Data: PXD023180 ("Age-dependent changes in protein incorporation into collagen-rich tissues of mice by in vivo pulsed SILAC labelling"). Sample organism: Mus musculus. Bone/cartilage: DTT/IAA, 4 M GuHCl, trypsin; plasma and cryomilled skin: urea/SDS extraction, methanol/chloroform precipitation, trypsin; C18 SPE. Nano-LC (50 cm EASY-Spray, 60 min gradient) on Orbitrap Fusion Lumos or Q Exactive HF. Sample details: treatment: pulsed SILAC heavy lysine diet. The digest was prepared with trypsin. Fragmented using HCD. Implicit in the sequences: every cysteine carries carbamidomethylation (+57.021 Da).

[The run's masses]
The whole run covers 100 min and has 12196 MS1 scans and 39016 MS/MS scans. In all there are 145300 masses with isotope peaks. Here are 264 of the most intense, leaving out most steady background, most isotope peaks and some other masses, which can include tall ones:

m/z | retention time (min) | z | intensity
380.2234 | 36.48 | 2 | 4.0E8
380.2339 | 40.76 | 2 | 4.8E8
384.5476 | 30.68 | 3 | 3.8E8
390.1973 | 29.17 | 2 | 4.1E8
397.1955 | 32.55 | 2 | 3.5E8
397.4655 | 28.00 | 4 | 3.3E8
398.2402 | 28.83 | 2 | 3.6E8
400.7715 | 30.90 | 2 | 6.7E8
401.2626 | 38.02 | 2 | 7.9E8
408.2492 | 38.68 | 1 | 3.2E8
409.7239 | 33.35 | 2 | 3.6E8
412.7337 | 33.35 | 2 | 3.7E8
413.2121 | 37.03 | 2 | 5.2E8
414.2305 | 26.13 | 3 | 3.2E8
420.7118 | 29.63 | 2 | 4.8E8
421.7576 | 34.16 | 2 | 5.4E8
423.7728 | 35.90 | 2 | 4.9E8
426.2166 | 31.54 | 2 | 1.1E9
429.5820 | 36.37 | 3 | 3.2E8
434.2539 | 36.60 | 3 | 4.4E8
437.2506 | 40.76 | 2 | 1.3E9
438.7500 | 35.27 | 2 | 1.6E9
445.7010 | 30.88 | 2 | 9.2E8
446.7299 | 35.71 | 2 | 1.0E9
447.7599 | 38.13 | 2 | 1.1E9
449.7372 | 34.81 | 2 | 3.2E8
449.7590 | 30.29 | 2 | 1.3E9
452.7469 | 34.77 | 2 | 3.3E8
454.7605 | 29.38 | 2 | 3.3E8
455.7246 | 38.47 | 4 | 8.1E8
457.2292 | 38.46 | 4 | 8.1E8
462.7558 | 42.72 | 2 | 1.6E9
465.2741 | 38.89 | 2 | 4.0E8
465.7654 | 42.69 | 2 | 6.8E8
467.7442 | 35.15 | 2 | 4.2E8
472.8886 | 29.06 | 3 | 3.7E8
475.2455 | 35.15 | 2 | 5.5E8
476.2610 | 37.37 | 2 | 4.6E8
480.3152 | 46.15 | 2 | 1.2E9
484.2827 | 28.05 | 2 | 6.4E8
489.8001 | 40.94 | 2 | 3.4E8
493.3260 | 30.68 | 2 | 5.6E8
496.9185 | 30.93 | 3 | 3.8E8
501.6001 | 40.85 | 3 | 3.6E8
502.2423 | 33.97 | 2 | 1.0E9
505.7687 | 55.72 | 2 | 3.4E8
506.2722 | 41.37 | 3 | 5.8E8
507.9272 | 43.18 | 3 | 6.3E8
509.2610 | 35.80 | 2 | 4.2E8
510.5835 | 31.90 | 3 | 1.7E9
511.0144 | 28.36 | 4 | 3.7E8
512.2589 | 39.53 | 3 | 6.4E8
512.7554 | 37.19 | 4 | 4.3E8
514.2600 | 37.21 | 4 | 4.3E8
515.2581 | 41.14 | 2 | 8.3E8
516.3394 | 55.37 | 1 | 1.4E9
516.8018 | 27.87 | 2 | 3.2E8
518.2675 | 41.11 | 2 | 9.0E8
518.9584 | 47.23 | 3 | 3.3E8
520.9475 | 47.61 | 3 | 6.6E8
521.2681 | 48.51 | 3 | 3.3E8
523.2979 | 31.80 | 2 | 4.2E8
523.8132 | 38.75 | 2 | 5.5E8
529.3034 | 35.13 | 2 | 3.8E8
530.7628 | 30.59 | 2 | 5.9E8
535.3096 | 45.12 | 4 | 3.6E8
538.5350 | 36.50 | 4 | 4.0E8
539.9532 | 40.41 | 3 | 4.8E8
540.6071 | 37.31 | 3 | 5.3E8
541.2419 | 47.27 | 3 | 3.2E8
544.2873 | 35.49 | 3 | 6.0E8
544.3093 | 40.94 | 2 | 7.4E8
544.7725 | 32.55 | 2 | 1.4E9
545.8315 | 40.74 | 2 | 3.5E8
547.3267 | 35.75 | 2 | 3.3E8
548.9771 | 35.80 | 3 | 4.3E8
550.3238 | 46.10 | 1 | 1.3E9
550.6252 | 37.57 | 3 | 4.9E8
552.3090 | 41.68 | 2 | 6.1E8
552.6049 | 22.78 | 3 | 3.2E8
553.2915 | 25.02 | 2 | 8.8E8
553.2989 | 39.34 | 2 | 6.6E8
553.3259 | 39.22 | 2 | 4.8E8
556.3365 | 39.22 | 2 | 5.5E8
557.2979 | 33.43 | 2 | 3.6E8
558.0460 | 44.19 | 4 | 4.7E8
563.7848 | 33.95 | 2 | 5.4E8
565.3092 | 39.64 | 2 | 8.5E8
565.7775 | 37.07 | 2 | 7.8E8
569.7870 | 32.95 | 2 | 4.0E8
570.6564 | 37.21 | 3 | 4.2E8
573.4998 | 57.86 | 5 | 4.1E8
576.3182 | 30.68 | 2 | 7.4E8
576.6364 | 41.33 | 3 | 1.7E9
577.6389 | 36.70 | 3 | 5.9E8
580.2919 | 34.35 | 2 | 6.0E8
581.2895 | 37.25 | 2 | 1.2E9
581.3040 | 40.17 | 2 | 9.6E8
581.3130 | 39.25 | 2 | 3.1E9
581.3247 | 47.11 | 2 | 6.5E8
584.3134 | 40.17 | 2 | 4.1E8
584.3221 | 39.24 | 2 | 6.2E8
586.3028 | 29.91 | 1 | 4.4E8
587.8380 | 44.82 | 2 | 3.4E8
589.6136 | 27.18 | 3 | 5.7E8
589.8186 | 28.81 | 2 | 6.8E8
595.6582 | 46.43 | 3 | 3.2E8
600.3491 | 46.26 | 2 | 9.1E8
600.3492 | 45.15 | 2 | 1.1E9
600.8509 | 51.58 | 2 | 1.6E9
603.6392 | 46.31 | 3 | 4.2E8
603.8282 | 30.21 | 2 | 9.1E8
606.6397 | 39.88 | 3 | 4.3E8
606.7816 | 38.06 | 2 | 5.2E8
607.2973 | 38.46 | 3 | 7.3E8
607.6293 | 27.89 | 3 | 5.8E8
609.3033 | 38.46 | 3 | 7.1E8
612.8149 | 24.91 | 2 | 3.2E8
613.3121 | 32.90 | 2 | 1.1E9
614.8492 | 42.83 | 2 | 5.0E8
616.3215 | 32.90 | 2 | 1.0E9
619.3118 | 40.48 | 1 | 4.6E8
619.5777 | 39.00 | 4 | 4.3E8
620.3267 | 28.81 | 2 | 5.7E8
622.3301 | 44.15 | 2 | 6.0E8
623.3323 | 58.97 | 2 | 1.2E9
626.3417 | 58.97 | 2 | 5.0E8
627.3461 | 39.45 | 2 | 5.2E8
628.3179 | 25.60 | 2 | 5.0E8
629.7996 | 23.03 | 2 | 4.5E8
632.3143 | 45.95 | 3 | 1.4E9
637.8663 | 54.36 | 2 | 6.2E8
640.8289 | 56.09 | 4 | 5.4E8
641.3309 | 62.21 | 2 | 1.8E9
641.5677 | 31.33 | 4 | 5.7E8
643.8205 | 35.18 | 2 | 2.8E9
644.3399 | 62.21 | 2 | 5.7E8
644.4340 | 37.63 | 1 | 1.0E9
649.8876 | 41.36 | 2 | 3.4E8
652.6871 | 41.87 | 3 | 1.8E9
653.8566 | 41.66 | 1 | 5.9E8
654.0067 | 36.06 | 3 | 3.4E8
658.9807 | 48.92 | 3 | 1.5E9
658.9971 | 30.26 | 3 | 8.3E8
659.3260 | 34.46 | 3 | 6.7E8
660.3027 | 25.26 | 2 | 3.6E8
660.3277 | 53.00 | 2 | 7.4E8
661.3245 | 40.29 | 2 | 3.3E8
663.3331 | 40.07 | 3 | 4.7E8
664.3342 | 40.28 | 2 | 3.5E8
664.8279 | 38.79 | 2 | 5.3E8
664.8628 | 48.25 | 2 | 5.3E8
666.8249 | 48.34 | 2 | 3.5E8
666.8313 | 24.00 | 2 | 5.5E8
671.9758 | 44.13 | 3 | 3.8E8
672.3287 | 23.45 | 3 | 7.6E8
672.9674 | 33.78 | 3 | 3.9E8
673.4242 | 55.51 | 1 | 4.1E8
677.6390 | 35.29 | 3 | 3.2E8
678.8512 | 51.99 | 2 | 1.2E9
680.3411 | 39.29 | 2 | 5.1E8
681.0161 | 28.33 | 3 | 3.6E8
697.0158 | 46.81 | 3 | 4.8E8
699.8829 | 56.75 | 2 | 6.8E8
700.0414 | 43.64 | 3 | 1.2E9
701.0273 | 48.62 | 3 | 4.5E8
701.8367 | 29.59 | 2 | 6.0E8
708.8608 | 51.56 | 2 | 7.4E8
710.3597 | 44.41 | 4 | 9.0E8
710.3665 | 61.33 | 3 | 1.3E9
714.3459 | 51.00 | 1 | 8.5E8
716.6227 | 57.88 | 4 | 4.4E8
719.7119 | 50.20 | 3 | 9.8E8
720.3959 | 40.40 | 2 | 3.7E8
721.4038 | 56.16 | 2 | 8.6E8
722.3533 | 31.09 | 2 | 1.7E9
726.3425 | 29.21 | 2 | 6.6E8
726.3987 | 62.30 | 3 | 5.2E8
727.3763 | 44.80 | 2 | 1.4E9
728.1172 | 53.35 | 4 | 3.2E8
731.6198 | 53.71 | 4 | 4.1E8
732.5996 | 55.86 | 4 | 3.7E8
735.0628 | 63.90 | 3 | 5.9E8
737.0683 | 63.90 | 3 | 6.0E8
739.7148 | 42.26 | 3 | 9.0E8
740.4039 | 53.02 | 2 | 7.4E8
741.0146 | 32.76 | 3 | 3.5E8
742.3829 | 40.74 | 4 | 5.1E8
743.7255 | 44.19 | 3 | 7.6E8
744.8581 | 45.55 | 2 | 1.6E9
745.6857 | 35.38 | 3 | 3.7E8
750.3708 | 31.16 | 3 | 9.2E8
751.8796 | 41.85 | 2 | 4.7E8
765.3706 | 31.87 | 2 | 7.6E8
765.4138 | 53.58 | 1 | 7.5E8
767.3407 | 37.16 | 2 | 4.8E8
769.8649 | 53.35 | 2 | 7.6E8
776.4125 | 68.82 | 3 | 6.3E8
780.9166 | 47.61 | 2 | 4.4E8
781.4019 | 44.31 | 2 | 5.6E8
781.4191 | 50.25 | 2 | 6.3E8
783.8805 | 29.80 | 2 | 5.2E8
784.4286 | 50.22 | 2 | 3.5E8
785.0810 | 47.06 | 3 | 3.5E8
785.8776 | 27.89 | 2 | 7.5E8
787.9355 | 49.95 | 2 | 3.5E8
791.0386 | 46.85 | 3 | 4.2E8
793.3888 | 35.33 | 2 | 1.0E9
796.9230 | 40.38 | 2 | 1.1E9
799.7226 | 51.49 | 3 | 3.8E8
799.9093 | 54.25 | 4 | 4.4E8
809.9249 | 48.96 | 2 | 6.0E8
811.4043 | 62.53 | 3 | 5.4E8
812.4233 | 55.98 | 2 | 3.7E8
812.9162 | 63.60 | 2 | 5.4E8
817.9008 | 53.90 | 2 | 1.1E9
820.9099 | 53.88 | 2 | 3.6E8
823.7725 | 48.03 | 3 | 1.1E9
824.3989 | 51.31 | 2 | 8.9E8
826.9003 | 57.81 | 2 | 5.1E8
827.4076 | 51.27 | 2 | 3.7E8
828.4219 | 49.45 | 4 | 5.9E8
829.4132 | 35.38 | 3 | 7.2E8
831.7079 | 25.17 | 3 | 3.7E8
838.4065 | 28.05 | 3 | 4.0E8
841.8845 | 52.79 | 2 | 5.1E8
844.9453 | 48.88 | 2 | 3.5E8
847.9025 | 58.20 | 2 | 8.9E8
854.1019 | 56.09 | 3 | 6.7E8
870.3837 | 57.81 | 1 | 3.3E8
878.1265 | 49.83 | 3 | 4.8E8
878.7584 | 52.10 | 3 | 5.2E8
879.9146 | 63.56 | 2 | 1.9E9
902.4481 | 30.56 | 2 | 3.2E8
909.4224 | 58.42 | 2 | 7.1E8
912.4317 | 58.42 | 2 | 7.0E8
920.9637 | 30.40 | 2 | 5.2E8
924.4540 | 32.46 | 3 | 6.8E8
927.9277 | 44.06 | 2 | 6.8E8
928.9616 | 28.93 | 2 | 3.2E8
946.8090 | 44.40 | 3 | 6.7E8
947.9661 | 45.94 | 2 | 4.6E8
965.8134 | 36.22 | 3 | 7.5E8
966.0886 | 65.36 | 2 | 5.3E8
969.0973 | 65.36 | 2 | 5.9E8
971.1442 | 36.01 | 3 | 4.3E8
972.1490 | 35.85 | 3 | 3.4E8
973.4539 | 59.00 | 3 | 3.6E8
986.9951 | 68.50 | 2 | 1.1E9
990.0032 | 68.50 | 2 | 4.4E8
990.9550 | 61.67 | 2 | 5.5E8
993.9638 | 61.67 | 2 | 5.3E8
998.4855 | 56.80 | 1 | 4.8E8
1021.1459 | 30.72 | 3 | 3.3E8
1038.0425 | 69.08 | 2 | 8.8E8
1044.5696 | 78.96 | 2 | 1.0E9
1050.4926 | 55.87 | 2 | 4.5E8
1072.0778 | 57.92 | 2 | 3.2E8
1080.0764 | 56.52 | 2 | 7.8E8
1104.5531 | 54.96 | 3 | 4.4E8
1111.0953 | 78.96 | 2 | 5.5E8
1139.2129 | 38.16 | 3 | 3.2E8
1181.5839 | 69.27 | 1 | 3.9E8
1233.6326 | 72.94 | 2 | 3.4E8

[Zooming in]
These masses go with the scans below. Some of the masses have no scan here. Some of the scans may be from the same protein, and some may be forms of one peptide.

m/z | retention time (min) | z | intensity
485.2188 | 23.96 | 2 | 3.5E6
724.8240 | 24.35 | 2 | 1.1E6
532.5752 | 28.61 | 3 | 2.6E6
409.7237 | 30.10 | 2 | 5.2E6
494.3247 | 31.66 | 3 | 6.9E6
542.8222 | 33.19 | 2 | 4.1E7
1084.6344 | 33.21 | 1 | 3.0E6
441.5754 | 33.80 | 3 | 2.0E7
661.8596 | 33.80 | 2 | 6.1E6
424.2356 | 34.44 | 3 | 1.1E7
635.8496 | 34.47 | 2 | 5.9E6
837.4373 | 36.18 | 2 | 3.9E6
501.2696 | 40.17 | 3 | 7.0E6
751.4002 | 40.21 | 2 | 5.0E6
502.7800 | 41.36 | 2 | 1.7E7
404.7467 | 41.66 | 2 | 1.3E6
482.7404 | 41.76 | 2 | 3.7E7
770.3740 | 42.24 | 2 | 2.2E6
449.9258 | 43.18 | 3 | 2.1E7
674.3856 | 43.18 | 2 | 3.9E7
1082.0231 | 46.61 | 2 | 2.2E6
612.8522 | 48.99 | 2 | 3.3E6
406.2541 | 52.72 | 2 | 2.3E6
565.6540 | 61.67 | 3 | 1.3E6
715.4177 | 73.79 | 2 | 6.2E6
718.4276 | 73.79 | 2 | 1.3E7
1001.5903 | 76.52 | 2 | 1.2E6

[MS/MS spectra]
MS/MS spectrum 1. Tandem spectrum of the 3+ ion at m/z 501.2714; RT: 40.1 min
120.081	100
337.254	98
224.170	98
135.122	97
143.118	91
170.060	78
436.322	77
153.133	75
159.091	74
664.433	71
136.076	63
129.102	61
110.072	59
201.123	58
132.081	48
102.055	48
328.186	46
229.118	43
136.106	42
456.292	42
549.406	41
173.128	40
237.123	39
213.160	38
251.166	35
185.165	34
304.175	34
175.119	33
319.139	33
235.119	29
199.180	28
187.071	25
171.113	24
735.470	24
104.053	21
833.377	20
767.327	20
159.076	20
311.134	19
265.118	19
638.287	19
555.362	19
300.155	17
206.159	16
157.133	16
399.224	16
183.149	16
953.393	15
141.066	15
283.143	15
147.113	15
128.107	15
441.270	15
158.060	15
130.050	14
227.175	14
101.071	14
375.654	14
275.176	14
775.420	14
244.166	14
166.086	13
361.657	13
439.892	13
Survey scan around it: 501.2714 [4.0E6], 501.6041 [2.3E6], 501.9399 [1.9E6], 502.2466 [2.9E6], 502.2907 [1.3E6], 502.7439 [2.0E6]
Ranked matches:
1. WK[+6.0201]DSDEADLVLAK[+6.0201] [99%]
Source protein: Chromobox protein homolog 3 (Cbx3, P23198)
Annotated peaks: 337.254 -> y3 | 224.170 -> y2 | 135.122 -> y1-H2O | 436.322 -> y4 | 153.133 -> y1 | 159.091 -> Imm-W | 664.433 -> y6 | 102.055 -> Imm-E | 328.186 -> DLV internal | 136.106 -> y1-NH3 | 549.406 -> y5 | 304.175 -> b2-NH3 | 735.470 -> y7 | 767.327 -> b6 | 311.134 -> b5-NH3^2 | 638.287 -> b5 | 300.155 -> ADL internal | 206.159 -> y2-H2O | 399.224 -> ADLV internal | 953.393 -> b8 | 441.270 -> DLVL internal | 375.654 -> b6-NH3^2

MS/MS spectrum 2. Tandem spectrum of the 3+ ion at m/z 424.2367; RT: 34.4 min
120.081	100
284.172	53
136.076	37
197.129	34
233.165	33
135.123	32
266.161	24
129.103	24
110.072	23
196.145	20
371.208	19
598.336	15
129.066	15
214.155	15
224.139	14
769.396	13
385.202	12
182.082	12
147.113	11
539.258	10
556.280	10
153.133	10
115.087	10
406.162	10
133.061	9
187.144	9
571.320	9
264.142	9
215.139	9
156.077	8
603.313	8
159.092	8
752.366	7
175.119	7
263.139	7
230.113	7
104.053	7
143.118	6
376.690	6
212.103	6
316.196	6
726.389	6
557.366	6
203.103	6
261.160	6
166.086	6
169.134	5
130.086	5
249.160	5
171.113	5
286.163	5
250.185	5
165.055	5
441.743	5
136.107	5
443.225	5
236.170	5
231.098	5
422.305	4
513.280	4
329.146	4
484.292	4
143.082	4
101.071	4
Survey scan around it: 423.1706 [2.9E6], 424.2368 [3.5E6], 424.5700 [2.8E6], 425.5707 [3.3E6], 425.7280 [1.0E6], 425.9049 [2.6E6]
Ranked matches:
1. QIFLGGVDR[+0.9840]HK [90%]
Source protein: ADP/ATP translocase 1 (Slc25a4, P48962)
Annotated peaks: 120.081 -> Imm-F | 284.172 -> y2 | 233.165 -> IF-CO internal | 266.161 -> y2-H2O | 129.103 -> y1-H2O | 110.072 -> Imm-H | 371.208 -> b3-H2O | 598.336 -> b6-H2O | 214.155 -> a2 | 224.139 -> b2-H2O | 769.396 -> y7 | 385.202 -> y7^2 | 147.113 -> y1 | 539.258 -> y4-NH3 | 556.280 -> y4 | 752.366 -> y7-NH3 | 143.118 -> LG-CO internal | 376.690 -> y7-NH3^2 | 261.160 -> IF internal | 130.086 -> y1-NH3 | 171.113 -> LG internal | 441.743 -> y8^2 | 329.146 -> GGVD internal | 484.292 -> b4-H2O | 101.071 -> a1

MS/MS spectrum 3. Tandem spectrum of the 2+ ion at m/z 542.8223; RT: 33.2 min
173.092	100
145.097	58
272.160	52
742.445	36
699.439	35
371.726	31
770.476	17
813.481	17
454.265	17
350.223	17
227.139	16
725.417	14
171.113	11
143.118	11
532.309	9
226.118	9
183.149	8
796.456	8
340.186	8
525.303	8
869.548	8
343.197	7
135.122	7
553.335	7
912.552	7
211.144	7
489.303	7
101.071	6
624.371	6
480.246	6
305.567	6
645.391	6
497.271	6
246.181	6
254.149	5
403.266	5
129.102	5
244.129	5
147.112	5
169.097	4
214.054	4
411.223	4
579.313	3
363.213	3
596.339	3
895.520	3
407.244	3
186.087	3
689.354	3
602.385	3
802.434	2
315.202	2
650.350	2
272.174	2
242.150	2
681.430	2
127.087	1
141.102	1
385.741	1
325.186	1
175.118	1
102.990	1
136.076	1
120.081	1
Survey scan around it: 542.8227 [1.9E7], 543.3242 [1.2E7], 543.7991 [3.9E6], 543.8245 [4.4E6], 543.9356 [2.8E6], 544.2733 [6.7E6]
Ranked matches:
1. TAVAPIER[+0.9840]VK [90%]
Source protein: ADP/ATP translocase 1 (Slc25a4, P48962) (or a close relative)
Annotated peaks: 173.092 -> b2 | 145.097 -> a2 | 272.160 -> b3 | 742.445 -> y6 | 371.726 -> y6^2 | 813.481 -> y7 | 725.417 -> y6-NH3 | 171.113 -> AV internal | 143.118 -> AV-CO internal | 532.309 -> y4 | 183.149 -> PI-CO internal | 796.456 -> y7-NH3 | 340.186 -> PIE internal | 343.197 -> b4 | 553.335 -> b6 | 912.552 -> y8 | 211.144 -> PI internal | 645.391 -> y5 | 497.271 -> PIER[+0.9840] internal | 246.181 -> y2 | 254.149 -> b3-H2O | 403.266 -> y3 | 129.102 -> y1-H2O | 147.112 -> y1 | 169.097 -> AP internal | 411.223 -> APIE internal | 363.213 -> y6-NH3^2 | 596.339 -> PIER[+0.9840]V internal | 895.520 -> y8-NH3 | 407.244 -> y7^2 | 315.202 -> a4 | 242.150 -> AVA internal | 141.102 -> AP-CO internal | 325.186 -> b4-H2O

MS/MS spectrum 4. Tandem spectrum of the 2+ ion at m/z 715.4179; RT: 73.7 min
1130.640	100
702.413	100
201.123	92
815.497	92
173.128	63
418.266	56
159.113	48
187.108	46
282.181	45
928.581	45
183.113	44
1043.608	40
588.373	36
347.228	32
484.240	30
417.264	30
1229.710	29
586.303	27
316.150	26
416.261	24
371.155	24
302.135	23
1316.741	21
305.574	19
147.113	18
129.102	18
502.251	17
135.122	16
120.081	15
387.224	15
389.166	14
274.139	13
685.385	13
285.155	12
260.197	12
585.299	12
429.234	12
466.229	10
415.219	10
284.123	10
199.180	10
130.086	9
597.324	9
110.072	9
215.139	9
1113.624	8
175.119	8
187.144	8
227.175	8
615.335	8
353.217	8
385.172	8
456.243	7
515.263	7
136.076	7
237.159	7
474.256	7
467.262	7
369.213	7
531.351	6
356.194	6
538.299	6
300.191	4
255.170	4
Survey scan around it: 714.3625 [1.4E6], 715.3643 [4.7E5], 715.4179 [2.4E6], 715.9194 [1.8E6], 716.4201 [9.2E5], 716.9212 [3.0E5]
Ranked matches:
1. ISVSDLINGIASLK [99%]
Source protein: Leukocyte surface antigen CD47 (Cd47, Q61735)
Annotated peaks: 1130.640 -> y11 | 702.413 -> y7 | 201.123 -> b2 | 815.497 -> y8 | 173.128 -> a2 | 418.266 -> y4 | 159.113 -> SV-CO internal | 187.108 -> SV internal | 282.181 -> b3-H2O | 928.581 -> y9 | 183.113 -> b2-H2O | 1043.608 -> y10 | 588.373 -> y6 | 347.228 -> y3 | 484.240 -> b5-H2O | 1229.710 -> y12 | 316.150 -> SDL internal | 302.135 -> VSD internal | 1316.741 -> y13 | 147.113 -> y1 | 129.102 -> y1-H2O | 502.251 -> b5 | 387.224 -> b4 | 389.166 -> SVSD internal | 274.139 -> SVS internal | 685.385 -> y7-NH3 | 285.155 -> ING internal | 260.197 -> y2 | 429.234 -> SDLI internal | 415.219 -> VSDL internal | 284.123 -> VSD-H2O internal | 199.180 -> LI-CO internal | 130.086 -> y1-NH3 | 597.324 -> b6-H2O | 1113.624 -> y11-NH3 | 227.175 -> LI internal | 615.335 -> b6 | 456.243 -> DLIN internal | 474.256 -> a5 | 369.213 -> b4-H2O | 531.351 -> y5 | 356.194 -> NGIA internal | 300.191 -> b3

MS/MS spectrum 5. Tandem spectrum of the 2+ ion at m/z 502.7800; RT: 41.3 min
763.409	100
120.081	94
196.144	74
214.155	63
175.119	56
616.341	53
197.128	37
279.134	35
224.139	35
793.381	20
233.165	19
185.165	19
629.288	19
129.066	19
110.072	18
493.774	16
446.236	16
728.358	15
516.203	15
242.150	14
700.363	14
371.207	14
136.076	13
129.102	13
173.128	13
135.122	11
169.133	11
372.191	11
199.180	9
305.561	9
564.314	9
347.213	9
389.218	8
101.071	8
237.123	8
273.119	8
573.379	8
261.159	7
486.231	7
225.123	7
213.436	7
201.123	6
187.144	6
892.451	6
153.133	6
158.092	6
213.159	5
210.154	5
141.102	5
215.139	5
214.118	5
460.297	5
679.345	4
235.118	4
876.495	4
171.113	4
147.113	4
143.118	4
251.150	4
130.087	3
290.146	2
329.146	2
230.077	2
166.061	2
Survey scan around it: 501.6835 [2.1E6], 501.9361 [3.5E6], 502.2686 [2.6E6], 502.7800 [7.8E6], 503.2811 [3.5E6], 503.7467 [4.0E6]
Ranked matches:
1. QIFLGGVDR [99%]
Source protein: ADP/ATP translocase 1 (Slc25a4, P48962)
Annotated peaks: 763.409 -> y7 | 120.081 -> Imm-F | 214.155 -> a2 | 175.119 -> y1 | 616.341 -> b6 | 224.139 -> b2-H2O | 233.165 -> IF-CO internal | 493.774 -> prec-H2O^2 | 446.236 -> y4 | 242.150 -> b2 | 371.207 -> b3-H2O | 372.191 -> b3-NH3 | 389.218 -> b3 | 101.071 -> a1 | 273.119 -> y2-NH3 | 261.159 -> IF internal | 486.231 -> y5-NH3 | 225.123 -> b2-NH3 | 158.092 -> y1-NH3 | 214.118 -> GGV internal | 876.495 -> y8 | 171.113 -> LG internal | 143.118 -> LG-CO internal | 290.146 -> y2 | 329.146 -> GGVD internal

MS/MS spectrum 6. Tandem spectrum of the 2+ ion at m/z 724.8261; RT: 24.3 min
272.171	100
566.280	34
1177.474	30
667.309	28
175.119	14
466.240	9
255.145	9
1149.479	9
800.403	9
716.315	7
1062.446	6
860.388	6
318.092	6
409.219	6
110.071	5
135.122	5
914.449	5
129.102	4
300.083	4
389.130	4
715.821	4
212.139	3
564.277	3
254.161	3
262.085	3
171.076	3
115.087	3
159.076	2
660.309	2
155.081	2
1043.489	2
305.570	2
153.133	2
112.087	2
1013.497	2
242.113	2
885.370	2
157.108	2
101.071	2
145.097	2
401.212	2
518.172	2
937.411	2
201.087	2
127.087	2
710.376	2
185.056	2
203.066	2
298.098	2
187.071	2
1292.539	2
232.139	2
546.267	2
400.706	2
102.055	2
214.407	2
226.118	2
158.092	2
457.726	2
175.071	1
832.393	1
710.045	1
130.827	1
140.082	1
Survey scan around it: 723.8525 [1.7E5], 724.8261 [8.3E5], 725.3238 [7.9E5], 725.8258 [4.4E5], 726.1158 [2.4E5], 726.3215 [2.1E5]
Ranked matches:
1. DSDAENPRYEPR [99%]
Source protein: H-2 class I histocompatibility antigen, D-B alpha chain (H2-D1, P01899) (or a close relative)
Annotated peaks: 272.171 -> y2 | 566.280 -> y9^2 | 1177.474 -> b10 | 667.309 -> y11^2 | 175.119 -> y1 | 466.240 -> y7^2 | 255.145 -> y2-NH3 | 1149.479 -> a10 | 800.403 -> y6-NH3 | 716.315 -> prec-NH3^2 | 318.092 -> b3 | 409.219 -> y6^2 | 914.449 -> y7-NH3 | 300.083 -> b3-H2O | 389.130 -> b4 | 715.821 -> prec-H2O^2 | 564.277 -> y4 | 254.161 -> y2-H2O | 159.076 -> DA-CO internal | 1043.489 -> y8-NH3 | 112.087 -> Imm-R-NH3 | 885.370 -> b8 | 157.108 -> y1-H2O | 401.212 -> y3 | 518.172 -> b5 | 201.087 -> AE internal | 185.056 -> b2-H2O | 203.066 -> b2 | 187.071 -> DA internal | 546.267 -> y4-H2O | 400.706 -> y6-NH3^2 | 102.055 -> Imm-E | 158.092 -> y1-NH3 | 457.726 -> y7-NH3^2 | 175.071 -> a2

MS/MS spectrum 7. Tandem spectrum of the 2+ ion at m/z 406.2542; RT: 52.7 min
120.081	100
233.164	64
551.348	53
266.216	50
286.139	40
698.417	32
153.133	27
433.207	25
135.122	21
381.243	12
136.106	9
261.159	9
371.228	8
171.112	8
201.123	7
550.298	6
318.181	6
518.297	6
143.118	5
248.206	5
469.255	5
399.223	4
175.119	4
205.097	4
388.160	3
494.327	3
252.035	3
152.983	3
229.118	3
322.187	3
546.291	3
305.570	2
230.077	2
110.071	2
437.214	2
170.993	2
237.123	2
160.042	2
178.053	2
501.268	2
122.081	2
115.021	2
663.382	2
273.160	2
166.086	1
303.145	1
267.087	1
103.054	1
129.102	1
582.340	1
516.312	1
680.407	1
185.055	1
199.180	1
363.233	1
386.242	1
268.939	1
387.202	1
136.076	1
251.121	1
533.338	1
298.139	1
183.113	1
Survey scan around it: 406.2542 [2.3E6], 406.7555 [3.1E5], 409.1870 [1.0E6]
Ranked matches:
1. IFGLDLK[+6.0201] [80%]
2. LFGLDIK[+6.0201] [20%]
The I/L forms fit the peaks equally well.
Source protein: Ryanodine receptor 2 (Ryr2, E9Q401) (or a close relative)
Annotated peaks for the first candidate: 120.081 -> Imm-F | 233.164 -> a2 | 551.348 -> y5 | 266.216 -> y2 | 286.139 -> GLD internal | 698.417 -> y6 | 153.133 -> y1 | 433.207 -> FGLD internal | 135.122 -> y1-H2O | 381.243 -> y3 | 136.106 -> y1-NH3 | 261.159 -> b2 | 171.112 -> GL internal | 201.123 -> LD-CO internal | 318.181 -> b3 | 518.297 -> a5 | 143.118 -> GL-CO internal | 248.206 -> y2-H2O | 399.223 -> GLDL internal | 205.097 -> FG internal | 494.327 -> y4 | 229.118 -> LD internal | 546.291 -> b5 | 680.407 -> y6-H2O | 363.233 -> y3-H2O | 533.338 -> y5-H2O

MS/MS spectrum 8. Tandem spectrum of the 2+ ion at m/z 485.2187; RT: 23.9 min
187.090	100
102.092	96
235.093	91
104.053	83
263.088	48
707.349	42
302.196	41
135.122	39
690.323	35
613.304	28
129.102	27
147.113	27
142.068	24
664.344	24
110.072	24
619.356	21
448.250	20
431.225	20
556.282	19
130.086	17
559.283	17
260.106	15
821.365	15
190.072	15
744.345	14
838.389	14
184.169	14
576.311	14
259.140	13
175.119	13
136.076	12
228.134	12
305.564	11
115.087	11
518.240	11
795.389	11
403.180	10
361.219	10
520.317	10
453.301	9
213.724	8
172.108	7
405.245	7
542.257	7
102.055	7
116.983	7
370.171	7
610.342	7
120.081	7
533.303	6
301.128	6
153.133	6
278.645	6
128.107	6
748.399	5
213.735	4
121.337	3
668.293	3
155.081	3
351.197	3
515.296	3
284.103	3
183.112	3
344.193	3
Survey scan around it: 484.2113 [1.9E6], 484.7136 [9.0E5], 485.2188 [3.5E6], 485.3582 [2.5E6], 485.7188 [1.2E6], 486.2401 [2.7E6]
Ranked matches:
1. MMMQSGR[+0.9840]K [85%]
2. none of these [15%]
Source protein: ADP/ATP translocase 1 (Slc25a4, P48962) (or a close relative)
Annotated peaks: 235.093 -> a2 | 104.053 -> Imm-M | 263.088 -> b2 | 707.349 -> y6 | 690.323 -> y6-NH3 | 129.102 -> y1-H2O | 147.113 -> y1 | 448.250 -> y4 | 431.225 -> y4-NH3 | 130.086 -> y1-NH3 | 559.283 -> y5-NH3 | 821.365 -> y7-NH3 | 838.389 -> y7 | 576.311 -> y5 | 361.219 -> y3 | 344.193 -> y3-NH3

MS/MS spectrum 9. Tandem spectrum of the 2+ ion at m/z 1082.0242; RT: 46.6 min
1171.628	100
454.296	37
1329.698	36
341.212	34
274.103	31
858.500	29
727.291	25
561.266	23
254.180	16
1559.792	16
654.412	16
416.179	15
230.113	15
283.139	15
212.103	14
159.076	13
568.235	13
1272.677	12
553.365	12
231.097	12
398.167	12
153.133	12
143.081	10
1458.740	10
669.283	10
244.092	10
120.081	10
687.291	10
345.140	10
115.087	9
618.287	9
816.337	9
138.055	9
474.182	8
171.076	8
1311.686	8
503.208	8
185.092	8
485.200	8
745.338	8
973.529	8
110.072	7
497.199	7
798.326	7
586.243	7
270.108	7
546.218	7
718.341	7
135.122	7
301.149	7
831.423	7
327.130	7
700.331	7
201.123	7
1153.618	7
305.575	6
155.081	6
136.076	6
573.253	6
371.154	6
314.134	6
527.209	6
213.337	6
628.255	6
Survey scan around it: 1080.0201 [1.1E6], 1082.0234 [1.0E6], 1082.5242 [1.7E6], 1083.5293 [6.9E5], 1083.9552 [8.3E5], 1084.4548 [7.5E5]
Ranked matches:
1. AASADSTTEGTPTDGFTVLSTK[+6.0201] [99%]
Source protein: Core histone macro-H2A.1 (Macroh2a1, Q9QZQ8)
Annotated peaks: 1171.628 -> y11 | 454.296 -> y4 | 1329.698 -> y13 | 341.212 -> y3 | 274.103 -> SAD internal | 858.500 -> y8 | 254.180 -> y2 | 1559.792 -> y15 | 654.412 -> y6 | 416.179 -> b5 | 230.113 -> b3 | 283.139 -> b4-H2O | 212.103 -> b3-H2O | 159.076 -> AS internal | 1272.677 -> y12 | 553.365 -> y5 | 231.097 -> TE internal | 398.167 -> b5-H2O | 153.133 -> y1 | 143.081 -> b2 | 1458.740 -> y14 | 120.081 -> Imm-F | 687.291 -> b8-H2O | 345.140 -> ASAD internal | 115.087 -> a2 | 816.337 -> b9-H2O | 1311.686 -> y13-H2O | 503.208 -> b6 | 485.200 -> b6-H2O | 973.529 -> y9 | 586.243 -> b7-H2O | 135.122 -> y1-H2O | 301.149 -> b4 | 201.123 -> TV internal | 1153.618 -> y11-H2O | 371.154 -> PTDG internal | 314.134 -> PTD internal

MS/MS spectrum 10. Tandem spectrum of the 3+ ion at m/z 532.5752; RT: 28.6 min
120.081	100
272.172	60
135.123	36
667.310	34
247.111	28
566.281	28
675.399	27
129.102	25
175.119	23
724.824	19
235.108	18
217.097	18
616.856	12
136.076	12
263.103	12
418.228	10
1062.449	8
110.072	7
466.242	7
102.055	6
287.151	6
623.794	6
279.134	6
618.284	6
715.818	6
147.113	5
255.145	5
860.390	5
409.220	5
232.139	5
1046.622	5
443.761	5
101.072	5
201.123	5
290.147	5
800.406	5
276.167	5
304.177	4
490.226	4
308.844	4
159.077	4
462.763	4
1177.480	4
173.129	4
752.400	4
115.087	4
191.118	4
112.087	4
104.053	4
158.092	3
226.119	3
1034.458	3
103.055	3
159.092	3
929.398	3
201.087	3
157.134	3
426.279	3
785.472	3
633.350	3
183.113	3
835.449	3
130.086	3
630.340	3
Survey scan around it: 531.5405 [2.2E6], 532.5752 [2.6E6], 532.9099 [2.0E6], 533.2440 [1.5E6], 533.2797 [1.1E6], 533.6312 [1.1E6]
Relative to scan 6, the neutral mass is about 147.07 Da heavier. Recurring here: scan 6's y1, y2, y6^2, y7^2, y9^2 and y11^2.
Ranked matches:
1. FDSDAENPRYEPR [99%]
Source protein: H-2 class I histocompatibility antigen, D-B alpha chain (H2-D1, P01899) (or a close relative)
Annotated peaks: 120.081 -> Imm-F | 272.172 -> y2 | 667.310 -> y11^2 | 566.281 -> y9^2 | 175.119 -> y1 | 724.824 -> y12^2 | 235.108 -> a2 | 136.076 -> Imm-Y | 263.103 -> b2 | 466.242 -> y7^2 | 102.055 -> Imm-E | 623.794 -> y10^2 | 715.818 -> y12-H2O^2 | 255.145 -> y2-NH3 | 409.220 -> y6^2 | 800.406 -> y6-NH3 | 112.087 -> Imm-R-NH3 | 158.092 -> y1-NH3 | 201.087 -> AE internal

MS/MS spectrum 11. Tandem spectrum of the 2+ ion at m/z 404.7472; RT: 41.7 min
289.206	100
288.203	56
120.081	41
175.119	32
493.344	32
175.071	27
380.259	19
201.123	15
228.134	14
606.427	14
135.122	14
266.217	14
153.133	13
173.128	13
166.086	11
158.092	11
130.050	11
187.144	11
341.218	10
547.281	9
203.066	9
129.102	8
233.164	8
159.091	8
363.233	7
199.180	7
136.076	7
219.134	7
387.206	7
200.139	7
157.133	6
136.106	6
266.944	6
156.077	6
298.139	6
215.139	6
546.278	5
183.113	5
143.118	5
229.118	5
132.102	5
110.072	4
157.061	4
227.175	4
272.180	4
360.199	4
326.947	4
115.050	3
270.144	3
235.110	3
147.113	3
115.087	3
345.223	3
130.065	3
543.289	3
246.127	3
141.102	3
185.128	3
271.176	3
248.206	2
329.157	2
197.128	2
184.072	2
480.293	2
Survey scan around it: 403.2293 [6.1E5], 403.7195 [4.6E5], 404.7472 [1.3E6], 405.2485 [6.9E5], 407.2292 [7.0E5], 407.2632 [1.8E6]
Ranked matches:
1. DSLINLK[+6.0201] [99%]
Source protein: CDGSH iron-sulfur domain-containing protein 2 (Cisd2, Q9CQB5)
Annotated peaks: 493.344 -> y4 | 175.071 -> a2 | 380.259 -> y3 | 606.427 -> y5 | 135.122 -> y1-H2O | 266.217 -> y2 | 153.133 -> y1 | 341.218 -> LIN internal | 203.066 -> b2 | 363.233 -> y3-NH3 | 136.106 -> y1-NH3 | 298.139 -> b3-H2O | 248.206 -> y2-H2O

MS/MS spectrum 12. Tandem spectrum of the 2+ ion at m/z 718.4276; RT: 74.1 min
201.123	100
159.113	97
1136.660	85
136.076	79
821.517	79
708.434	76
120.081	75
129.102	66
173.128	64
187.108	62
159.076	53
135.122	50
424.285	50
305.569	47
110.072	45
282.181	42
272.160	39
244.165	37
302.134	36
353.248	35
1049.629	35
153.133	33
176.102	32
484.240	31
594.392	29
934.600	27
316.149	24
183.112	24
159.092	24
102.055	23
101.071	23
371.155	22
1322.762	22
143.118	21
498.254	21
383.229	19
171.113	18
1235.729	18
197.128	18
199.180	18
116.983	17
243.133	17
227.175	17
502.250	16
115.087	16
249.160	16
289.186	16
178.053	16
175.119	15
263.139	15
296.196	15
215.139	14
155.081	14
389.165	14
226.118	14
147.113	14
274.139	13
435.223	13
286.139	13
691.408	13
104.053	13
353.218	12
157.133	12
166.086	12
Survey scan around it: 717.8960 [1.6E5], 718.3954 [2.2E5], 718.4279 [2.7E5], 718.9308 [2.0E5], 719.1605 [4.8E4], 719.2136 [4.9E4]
Compared with scan 4, this peptide measures about 6.02 Da heavier. Recurring here: scan 4's b2 and b5. Shifted by that mass: that scan's y1 to 153.133, y3 to 353.248, y4 to 424.285, y6 to 594.392, y7 to 708.434.
Ranked matches:
1. ISVSDLINGIASLK[+6.0201] [99%]
Source protein: Leukocyte surface antigen CD47 (Cd47, Q61735)
Annotated peaks: 201.123 -> b2 | 1136.660 -> y11 | 821.517 -> y8 | 708.434 -> y7 | 173.128 -> a2 | 135.122 -> y1-H2O | 424.285 -> y4 | 282.181 -> b3-H2O | 272.160 -> IAS internal | 302.134 -> VSD internal | 353.248 -> y3 | 1049.629 -> y10 | 153.133 -> y1 | 484.240 -> b5-H2O | 594.392 -> y6 | 934.600 -> y9 | 316.149 -> SDL internal | 183.112 -> b2-H2O | 1322.762 -> y13 | 1235.729 -> y12 | 502.250 -> b5 | 389.165 -> SVSD internal | 274.139 -> SVS internal | 691.408 -> y7-NH3

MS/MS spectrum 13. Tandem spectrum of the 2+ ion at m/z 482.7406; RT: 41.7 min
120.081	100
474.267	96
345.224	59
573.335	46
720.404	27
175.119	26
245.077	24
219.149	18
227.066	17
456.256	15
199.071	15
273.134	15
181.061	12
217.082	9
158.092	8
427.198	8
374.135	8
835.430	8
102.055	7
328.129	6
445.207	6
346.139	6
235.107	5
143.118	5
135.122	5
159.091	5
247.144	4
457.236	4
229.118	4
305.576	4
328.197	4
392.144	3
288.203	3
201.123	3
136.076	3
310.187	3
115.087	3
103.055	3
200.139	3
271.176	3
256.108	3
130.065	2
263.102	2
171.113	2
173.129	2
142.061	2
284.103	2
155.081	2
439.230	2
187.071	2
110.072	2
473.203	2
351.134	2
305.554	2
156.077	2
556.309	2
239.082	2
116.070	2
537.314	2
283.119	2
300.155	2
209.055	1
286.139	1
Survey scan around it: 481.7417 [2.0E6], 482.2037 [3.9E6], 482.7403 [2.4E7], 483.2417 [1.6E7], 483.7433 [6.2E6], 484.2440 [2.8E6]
Ranked matches:
1. EDFVEAVR [99%]
Source protein: Ankyrin repeat and BTB/POZ domain-containing protein 1 (Abtb1, Q99LJ2)
Annotated peaks: 120.081 -> Imm-F | 474.267 -> y4 | 345.224 -> y3 | 573.335 -> y5 | 720.404 -> y6 | 175.119 -> y1 | 245.077 -> b2 | 219.149 -> FV-CO internal | 227.066 -> b2-H2O | 456.256 -> y4-H2O | 217.082 -> a2 | 158.092 -> y1-NH3 | 374.135 -> b3-H2O | 835.430 -> y7 | 102.055 -> a1 | 235.107 -> DF-CO internal | 143.118 -> AV-CO internal | 247.144 -> FV internal | 457.236 -> y4-NH3 | 229.118 -> VE internal | 328.197 -> y3-NH3 | 392.144 -> b3 | 201.123 -> VE-CO internal | 263.102 -> DF internal | 171.113 -> AV internal | 473.203 -> b4-H2O | 556.309 -> y5-NH3 | 300.155 -> VEA internal

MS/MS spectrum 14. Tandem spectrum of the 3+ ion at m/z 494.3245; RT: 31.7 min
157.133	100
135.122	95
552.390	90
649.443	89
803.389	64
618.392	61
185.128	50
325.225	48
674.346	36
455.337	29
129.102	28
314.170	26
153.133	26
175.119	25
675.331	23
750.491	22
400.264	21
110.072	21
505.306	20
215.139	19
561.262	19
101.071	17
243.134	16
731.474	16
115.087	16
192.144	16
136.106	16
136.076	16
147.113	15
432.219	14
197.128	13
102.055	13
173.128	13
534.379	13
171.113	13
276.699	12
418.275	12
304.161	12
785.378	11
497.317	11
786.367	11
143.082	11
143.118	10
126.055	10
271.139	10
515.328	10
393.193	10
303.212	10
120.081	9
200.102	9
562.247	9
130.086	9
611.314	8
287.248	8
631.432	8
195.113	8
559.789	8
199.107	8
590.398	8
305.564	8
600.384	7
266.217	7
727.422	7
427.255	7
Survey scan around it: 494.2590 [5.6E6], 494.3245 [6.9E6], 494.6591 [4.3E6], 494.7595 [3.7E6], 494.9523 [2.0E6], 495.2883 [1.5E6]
Ranked matches:
1. GK[+6.0201]LEAIITPPPAK[+6.0201]K[+6.0201] [99%]
Source protein: Core histone macro-H2A.1 (Macroh2a1, Q9QZQ8)
Annotated peaks: 135.122 -> y1-H2O | 552.390 -> y5 | 649.443 -> y6 | 618.392 -> b6 | 325.225 -> y6^2 | 455.337 -> y4 | 314.170 -> LEA internal | 153.133 -> y1 | 175.119 -> b2-NH3 | 750.491 -> y7 | 400.264 -> PPAK[+6.0201] internal | 505.306 -> b5 | 731.474 -> b7 | 192.144 -> b2 | 136.106 -> y1-NH3 | 102.055 -> Imm-E | 276.699 -> y5^2 | 497.317 -> PPPAK[+6.0201] internal | 303.212 -> PAK[+6.0201] internal | 287.248 -> y2 | 590.398 -> a6 | 600.384 -> b6-H2O | 427.255 -> LEAI internal

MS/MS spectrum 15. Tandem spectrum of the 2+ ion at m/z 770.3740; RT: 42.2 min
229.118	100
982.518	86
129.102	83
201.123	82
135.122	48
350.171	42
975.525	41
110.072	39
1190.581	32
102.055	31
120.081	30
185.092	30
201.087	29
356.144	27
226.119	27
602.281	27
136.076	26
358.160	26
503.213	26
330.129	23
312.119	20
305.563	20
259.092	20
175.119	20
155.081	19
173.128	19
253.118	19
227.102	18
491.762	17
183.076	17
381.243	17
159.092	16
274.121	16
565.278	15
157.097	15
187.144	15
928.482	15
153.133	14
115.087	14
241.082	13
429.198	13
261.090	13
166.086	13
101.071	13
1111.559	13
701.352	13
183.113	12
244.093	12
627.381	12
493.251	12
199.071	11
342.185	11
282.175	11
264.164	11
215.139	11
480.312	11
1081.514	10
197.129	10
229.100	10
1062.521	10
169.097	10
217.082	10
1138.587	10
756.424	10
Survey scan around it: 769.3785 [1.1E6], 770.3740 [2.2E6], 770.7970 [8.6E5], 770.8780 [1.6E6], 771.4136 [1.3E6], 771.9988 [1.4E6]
Ranked matches:
1. VEEAEPEEFVVEK[+6.0201] [90%]
Source protein: Chromobox protein homolog 3 (Cbx3, P23198)
Annotated peaks: 229.118 -> b2 | 982.518 -> y8 | 201.123 -> a2 | 135.122 -> y1-H2O | 102.055 -> Imm-E | 120.081 -> Imm-F | 356.144 -> EPE internal | 602.281 -> PEEFV internal | 358.160 -> b3 | 503.213 -> PEEF internal | 330.129 -> EEA internal | 312.119 -> EEA-H2O internal | 491.762 -> y8^2 | 381.243 -> y3 | 153.133 -> y1 | 429.198 -> b4 | 1111.559 -> y9 | 701.352 -> PEEFVV internal | 627.381 -> y5 | 282.175 -> y2 | 264.164 -> y2-H2O | 480.312 -> y4 | 756.424 -> y6

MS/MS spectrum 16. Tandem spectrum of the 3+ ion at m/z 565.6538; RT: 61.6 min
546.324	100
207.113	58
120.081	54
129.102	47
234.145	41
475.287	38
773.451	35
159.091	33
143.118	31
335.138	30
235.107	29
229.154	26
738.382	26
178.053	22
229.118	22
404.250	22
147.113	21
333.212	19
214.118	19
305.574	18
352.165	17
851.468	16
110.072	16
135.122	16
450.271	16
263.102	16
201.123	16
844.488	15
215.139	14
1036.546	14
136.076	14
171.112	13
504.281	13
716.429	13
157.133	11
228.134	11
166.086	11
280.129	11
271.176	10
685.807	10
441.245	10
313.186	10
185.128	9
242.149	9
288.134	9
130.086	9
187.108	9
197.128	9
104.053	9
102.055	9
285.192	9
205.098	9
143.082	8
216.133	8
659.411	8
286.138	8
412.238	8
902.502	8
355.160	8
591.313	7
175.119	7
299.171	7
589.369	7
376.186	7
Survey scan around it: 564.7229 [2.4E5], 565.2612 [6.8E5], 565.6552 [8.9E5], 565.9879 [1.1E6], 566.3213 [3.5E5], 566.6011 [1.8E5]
Ranked matches:
1. SFLKDFLAGGIAAAVSK [99%]
Source protein: ADP/ATP translocase 1 (Slc25a4, P48962)
Annotated peaks: 546.324 -> y6 | 207.113 -> a2 | 120.081 -> Imm-F | 129.102 -> y1-H2O | 234.145 -> y2 | 475.287 -> y5 | 773.451 -> y9 | 143.118 -> GI-CO internal | 235.107 -> b2 | 738.382 -> b6 | 404.250 -> y4 | 147.113 -> y1 | 333.212 -> y3 | 214.118 -> AAA internal | 851.468 -> b7 | 263.102 -> DF internal | 844.488 -> y10 | 1036.546 -> b10 | 171.112 -> GI internal | 504.281 -> FLKD internal | 716.429 -> y8 | 157.133 -> LA-CO internal | 228.134 -> GGI internal | 313.186 -> GIAA internal | 185.128 -> LA internal | 242.149 -> LAG internal | 130.086 -> y1-NH3 | 187.108 -> VS internal | 143.082 -> AA internal | 216.133 -> y2-H2O | 659.411 -> y7 | 591.313 -> b5 | 299.171 -> LAGG internal | 376.186 -> DFL internal

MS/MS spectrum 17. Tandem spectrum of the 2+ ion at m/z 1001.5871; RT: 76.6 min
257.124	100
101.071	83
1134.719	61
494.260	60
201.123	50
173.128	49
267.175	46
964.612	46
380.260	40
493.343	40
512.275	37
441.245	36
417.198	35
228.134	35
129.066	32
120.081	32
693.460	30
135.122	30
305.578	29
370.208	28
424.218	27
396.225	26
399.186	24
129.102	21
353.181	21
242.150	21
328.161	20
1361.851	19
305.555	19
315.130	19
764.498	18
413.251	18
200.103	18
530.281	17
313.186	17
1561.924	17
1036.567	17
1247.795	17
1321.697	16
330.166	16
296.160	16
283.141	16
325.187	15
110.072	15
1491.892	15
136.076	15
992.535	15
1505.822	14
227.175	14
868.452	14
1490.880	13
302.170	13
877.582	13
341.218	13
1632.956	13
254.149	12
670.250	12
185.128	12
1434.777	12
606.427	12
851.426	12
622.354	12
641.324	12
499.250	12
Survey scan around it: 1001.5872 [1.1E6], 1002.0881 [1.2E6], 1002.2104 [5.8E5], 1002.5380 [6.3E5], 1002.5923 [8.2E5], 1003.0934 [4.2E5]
Ranked matches:
1. GAQLAAENLGISLASLLLNK[+6.0201] [99%]
Source protein: Porphobilinogen deaminase (Hmbs, P22907)
Annotated peaks: 257.124 -> b3 | 101.071 -> a2 | 1134.719 -> y11 | 201.123 -> IS internal | 173.128 -> IS-CO internal | 267.175 -> y2 | 964.612 -> y9 | 380.260 -> y3 | 493.343 -> y4 | 441.245 -> b5 | 228.134 -> NL internal | 129.066 -> b2 | 693.460 -> y6 | 135.122 -> y1-H2O | 370.208 -> b4 | 424.218 -> b5-NH3 | 353.181 -> b4-NH3 | 242.150 -> QL internal | 1361.851 -> y13 | 315.130 -> AEN internal | 764.498 -> y7 | 413.251 -> a5 | 200.103 -> AQ internal | 313.186 -> AQL internal | 1561.924 -> y15 | 1247.795 -> y12 | 1491.892 -> y14 iso1 | 227.175 -> LL internal | 868.452 -> b9 | 1490.880 -> y14 | 877.582 -> y8 | 341.218 -> LLN internal | 1632.956 -> y16 | 185.128 -> LA internal | 606.427 -> y5 | 851.426 -> b9-NH3 | 641.324 -> b7

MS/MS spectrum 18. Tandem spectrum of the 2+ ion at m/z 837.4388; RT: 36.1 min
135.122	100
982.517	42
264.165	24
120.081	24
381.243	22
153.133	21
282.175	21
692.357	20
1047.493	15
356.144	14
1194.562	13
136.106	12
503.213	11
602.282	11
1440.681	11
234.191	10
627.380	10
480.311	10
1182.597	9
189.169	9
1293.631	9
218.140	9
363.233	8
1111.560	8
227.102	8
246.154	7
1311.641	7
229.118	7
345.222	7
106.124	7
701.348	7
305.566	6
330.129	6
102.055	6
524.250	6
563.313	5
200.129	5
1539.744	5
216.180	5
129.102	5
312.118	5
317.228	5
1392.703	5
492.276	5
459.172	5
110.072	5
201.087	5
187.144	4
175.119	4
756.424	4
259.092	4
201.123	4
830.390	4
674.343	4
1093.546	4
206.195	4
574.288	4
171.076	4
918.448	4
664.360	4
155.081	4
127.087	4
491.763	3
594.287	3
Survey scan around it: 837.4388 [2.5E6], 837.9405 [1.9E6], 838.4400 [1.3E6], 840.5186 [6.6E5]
Compared with scan 15, this peptide measures about 134.13 Da heavier. Shared peaks include that scan's y2, y3, y4, y5, y6, y8, y8^2 and y9. Shifted by that mass: scan 15's b4 to 563.313 (b5 here).
Ranked matches:
1. K[+6.0201]VEEAEPEEFVVEK[+6.0201] [99%]
Source protein: Chromobox protein homolog 3 (Cbx3, P23198)
Annotated peaks: 135.122 -> y1-H2O | 982.517 -> y8 | 264.165 -> y2-H2O | 120.081 -> Imm-F | 381.243 -> y3 | 153.133 -> y1 | 282.175 -> y2 | 692.357 -> b6 | 1047.493 -> b9 | 356.144 -> EPE internal | 1194.562 -> b10 | 136.106 -> y1-NH3 | 503.213 -> PEEF internal | 602.282 -> PEEFV internal | 1440.681 -> y12 | 234.191 -> b2 | 627.380 -> y5 | 480.311 -> y4 | 1182.597 -> y10 | 1293.631 -> b11 | 363.233 -> b3 | 1111.560 -> y9 | 227.102 -> EP internal | 1311.641 -> y11 | 229.118 -> VE internal | 345.222 -> b3-H2O | 701.348 -> PEEFVV internal | 330.129 -> EEA internal | 102.055 -> Imm-E | 524.250 -> b9^2 | 563.313 -> b5 | 1539.744 -> y13 | 216.180 -> b2-H2O | 312.118 -> EEA-H2O internal | 1392.703 -> b12 | 492.276 -> b4 | 459.172 -> EEAE internal | 201.087 -> EA internal | 756.424 -> y6 | 259.092 -> EE internal | 201.123 -> VE-CO internal | 674.343 -> b6-H2O | 1093.546 -> y9-H2O | 206.195 -> a2 | 918.448 -> b8 | 664.360 -> a6 | 491.763 -> y8^2

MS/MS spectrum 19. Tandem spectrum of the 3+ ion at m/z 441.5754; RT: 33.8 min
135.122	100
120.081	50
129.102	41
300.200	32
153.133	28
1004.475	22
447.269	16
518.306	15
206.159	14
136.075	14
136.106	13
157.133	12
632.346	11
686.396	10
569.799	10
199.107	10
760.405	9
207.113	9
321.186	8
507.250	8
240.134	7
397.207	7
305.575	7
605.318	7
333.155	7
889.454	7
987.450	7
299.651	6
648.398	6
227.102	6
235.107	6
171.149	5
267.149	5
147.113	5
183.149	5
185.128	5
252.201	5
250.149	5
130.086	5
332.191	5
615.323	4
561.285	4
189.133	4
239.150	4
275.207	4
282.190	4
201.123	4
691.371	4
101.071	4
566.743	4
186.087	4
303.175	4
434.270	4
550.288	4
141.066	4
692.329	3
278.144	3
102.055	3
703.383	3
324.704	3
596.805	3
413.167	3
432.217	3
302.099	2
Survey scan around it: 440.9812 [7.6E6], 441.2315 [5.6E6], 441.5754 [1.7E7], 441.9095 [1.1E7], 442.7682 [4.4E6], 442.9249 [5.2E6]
Ranked matches:
1. IAK[+6.0201]DEGANAFFK[+6.0201] [99%]
Source protein: ADP/ATP translocase 1 (Slc25a4, P48962)
Annotated peaks: 135.122 -> y1-H2O | 120.081 -> Imm-F | 300.200 -> y2 | 153.133 -> y1 | 1004.475 -> y9 | 447.269 -> y3 | 518.306 -> y4 | 206.159 -> AK[+6.0201] internal | 136.106 -> y1-NH3 | 157.133 -> a2 | 632.346 -> y5 | 569.799 -> y10^2 | 760.405 -> y7 | 321.186 -> AK[+6.0201]D internal | 605.318 -> y11^2 | 333.155 -> NAF internal | 889.454 -> y8 | 987.450 -> y9-NH3 | 185.128 -> b2 | 250.149 -> K[+6.0201]D internal | 615.323 -> y5-NH3 | 561.285 -> y10-NH3^2 | 282.190 -> y2-H2O | 691.371 -> b7 | 186.087 -> AN internal | 434.270 -> b4 | 102.055 -> Imm-E | 703.383 -> y6 | 596.805 -> y11-NH3^2 | 302.099 -> DEG internal

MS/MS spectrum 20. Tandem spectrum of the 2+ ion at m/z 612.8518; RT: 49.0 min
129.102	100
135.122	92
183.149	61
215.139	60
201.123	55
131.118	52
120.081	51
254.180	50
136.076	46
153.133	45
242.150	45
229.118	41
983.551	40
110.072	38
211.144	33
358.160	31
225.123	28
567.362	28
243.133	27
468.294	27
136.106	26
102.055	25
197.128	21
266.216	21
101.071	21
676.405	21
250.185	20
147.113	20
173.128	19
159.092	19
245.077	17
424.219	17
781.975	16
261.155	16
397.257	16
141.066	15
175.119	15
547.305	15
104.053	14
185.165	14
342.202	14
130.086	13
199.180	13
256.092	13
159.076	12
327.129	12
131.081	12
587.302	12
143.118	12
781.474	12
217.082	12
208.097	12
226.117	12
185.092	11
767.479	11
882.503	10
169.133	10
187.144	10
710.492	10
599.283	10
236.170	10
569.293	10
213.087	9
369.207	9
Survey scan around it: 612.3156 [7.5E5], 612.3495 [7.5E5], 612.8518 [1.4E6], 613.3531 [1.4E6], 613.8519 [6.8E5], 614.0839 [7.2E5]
Ranked matches:
1. IQTDTVVAMLK[+6.0201] [99%]
Source protein: Porphobilinogen deaminase (Hmbs, P22907)
Annotated peaks: 135.122 -> y1-H2O | 153.133 -> y1 | 242.150 -> b2 | 983.551 -> y9 | 225.123 -> b2-NH3 | 567.362 -> y5 | 468.294 -> y4 | 136.106 -> y1-NH3 | 266.216 -> y2 | 101.071 -> Imm-Q | 397.257 -> y3 | 547.305 -> y10-H2O^2 | 104.053 -> Imm-M | 767.479 -> y7 | 882.503 -> y8

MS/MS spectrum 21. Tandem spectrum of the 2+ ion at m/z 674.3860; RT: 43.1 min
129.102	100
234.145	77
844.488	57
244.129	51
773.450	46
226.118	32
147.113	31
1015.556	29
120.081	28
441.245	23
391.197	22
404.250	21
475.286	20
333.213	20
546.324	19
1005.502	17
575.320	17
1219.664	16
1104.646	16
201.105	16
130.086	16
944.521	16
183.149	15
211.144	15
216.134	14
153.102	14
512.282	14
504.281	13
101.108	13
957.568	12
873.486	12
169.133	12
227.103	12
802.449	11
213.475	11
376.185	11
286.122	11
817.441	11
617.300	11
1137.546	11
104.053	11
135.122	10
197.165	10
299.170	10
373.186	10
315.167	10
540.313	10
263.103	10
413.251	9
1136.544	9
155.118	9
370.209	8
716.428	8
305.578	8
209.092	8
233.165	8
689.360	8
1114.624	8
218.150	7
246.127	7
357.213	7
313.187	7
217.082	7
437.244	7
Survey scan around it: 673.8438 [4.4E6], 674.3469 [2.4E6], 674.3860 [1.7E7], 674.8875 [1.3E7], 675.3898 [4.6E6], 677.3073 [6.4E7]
Against scan 16, the neutral mass is about 347.18 Da lighter. Shared peaks include that scan's y2, y3, y4, y5, y6, y8, y9 and y10. Moved by the same mass: that scan's b5 to 244.129 (b2 here), b6 to 391.197 (b3 here), b7 to 504.281 (b4 here), b10 to 689.360 (b7 here).
Ranked matches:
1. KDFLAGGIAAAVSK [99%]
Source protein: ADP/ATP translocase 1 (Slc25a4, P48962)
Annotated peaks: 129.102 -> y1-H2O | 234.145 -> y2 | 844.488 -> y10 | 244.129 -> b2 | 773.450 -> y9 | 226.118 -> b2-H2O | 147.113 -> y1 | 1015.556 -> b11 | 120.081 -> Imm-F | 391.197 -> b3 | 404.250 -> y4 | 475.286 -> y5 | 333.213 -> y3 | 546.324 -> y6 | 575.320 -> b5 | 1219.664 -> y13 | 1104.646 -> y12 | 130.086 -> y1-NH3 | 944.521 -> b10 | 216.134 -> a2 | 504.281 -> b4 | 101.108 -> a1 | 957.568 -> y11 | 873.486 -> b9 | 227.103 -> b2-NH3 | 802.449 -> b8 | 376.185 -> DFL internal | 299.170 -> LAGG internal | 373.186 -> b3-H2O | 263.103 -> DF internal | 716.428 -> y8 | 689.360 -> b7 | 1114.624 -> b12 | 313.187 -> GIAA internal | 437.244 -> b9^2

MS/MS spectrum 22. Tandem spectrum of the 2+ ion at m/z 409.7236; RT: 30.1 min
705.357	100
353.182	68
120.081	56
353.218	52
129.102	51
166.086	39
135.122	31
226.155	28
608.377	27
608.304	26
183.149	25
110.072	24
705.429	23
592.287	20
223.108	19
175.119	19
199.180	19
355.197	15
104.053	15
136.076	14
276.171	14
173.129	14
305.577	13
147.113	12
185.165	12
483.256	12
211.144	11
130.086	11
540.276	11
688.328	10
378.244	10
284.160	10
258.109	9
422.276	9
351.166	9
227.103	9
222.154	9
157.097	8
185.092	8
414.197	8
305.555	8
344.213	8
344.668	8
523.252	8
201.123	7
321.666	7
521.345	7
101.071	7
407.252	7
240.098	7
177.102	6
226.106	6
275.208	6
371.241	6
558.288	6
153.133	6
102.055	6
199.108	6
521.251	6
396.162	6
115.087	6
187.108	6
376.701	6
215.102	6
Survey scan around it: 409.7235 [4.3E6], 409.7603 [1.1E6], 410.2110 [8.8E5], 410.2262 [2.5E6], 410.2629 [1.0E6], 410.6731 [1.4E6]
Ranked matches:
1. IPKEQGF [95%]
Source protein: ADP/ATP translocase 1 (Slc25a4, P48962)
Annotated peaks: 705.357 -> y6 | 353.182 -> y6^2 | 120.081 -> Imm-F | 166.086 -> y1 | 608.304 -> y5 | 183.149 -> a2 | 223.108 -> y2 | 355.197 -> PKE internal | 483.256 -> PKEQ internal | 211.144 -> b2 | 540.276 -> PKEQG internal | 688.328 -> y6-NH3 | 351.166 -> y3 | 344.668 -> y6-NH3^2 | 101.071 -> Imm-Q | 102.055 -> Imm-E

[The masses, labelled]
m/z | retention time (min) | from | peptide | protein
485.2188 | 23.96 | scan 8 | MMMQSGR[+0.9840]K | Slc25a4 (or a close relative)
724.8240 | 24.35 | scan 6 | DSDAENPRYEPR | H2-D1 (or a close relative)
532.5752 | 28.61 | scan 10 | FDSDAENPRYEPR | H2-D1 (or a close relative)
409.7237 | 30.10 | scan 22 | IPKEQGF | Slc25a4
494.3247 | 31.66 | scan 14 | GK[+6.0201]LEAIITPPPAK[+6.0201]K[+6.0201] | Macroh2a1
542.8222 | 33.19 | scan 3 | TAVAPIER[+0.9840]VK | Slc25a4 (or a close relative)
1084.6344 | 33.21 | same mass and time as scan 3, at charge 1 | TAVAPIER[+0.9840]VK | Slc25a4 (or a close relative)
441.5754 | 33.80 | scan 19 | IAK[+6.0201]DEGANAFFK[+6.0201] | Slc25a4
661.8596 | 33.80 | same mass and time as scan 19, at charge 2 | IAK[+6.0201]DEGANAFFK[+6.0201] | Slc25a4
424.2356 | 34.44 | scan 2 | QIFLGGVDR[+0.9840]HK | Slc25a4
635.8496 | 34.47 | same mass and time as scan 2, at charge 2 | QIFLGGVDR[+0.9840]HK | Slc25a4
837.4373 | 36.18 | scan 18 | K[+6.0201]VEEAEPEEFVVEK[+6.0201] | Cbx3
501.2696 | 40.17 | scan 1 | WK[+6.0201]DSDEADLVLAK[+6.0201] | Cbx3
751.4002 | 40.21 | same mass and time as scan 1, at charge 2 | WK[+6.0201]DSDEADLVLAK[+6.0201] | Cbx3
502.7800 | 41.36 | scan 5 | QIFLGGVDR | Slc25a4
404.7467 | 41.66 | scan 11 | DSLINLK[+6.0201] | Cisd2
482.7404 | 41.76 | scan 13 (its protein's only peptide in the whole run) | EDFVEAVR | Abtb1 (rests on one peptide)
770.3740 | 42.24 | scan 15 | VEEAEPEEFVVEK[+6.0201] | Cbx3
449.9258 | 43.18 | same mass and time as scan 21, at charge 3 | KDFLAGGIAAAVSK | Slc25a4
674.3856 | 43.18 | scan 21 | KDFLAGGIAAAVSK | Slc25a4
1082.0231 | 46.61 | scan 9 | AASADSTTEGTPTDGFTVLSTK[+6.0201] | Macroh2a1
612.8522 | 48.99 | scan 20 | IQTDTVVAMLK[+6.0201] | Hmbs
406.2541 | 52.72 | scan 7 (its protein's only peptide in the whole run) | IFGLDLK[+6.0201] (I or L uncertain) | Ryr2 (or a close relative) (rests on one peptide)
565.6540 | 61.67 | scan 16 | SFLKDFLAGGIAAAVSK | Slc25a4
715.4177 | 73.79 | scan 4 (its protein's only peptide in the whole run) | ISVSDLINGIASLK | Cd47 (rests on one peptide)
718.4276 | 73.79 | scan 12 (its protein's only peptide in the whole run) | ISVSDLINGIASLK[+6.0201] | Cd47 (rests on one peptide)
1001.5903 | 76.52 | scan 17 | GAQLAAENLGISLASLLLNK[+6.0201] | Hmbs

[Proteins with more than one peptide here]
- Scans 1, 15 and 18: 3 peptides of Chromobox protein homolog 3 (Cbx3, P23198). These scans cover residues 21-34 and 142-154 of its 183 residues.
- Scans 2, 3, 5, 8, 16, 19, 21 and 22: 8 peptides of ADP/ATP translocase 1 (Slc25a4, P48962). These scans cover residues 7-33, 61-67, 97-107, 238-245 and 261-272 of its 298 residues. 2 of the peptides could also come from a close relative.
- Scans 6 and 10: 2 peptides of H-2 class I histocompatibility antigen, D-B alpha chain (H2-D1, P01899). These scans cover residues 60-72 of its 362 residues. Each could also come from a close relative.
- Scans 9 and 14: 2 peptides of Core histone macro-H2A.1 (Macroh2a1, Q9QZQ8). These scans cover residues 122-135 and 168-189 of its 369 residues.
- Scans 17 and 20: 2 peptides of Porphobilinogen deaminase (Hmbs, P22907). These scans cover residues 33-43 and 326-345 of its 361 residues.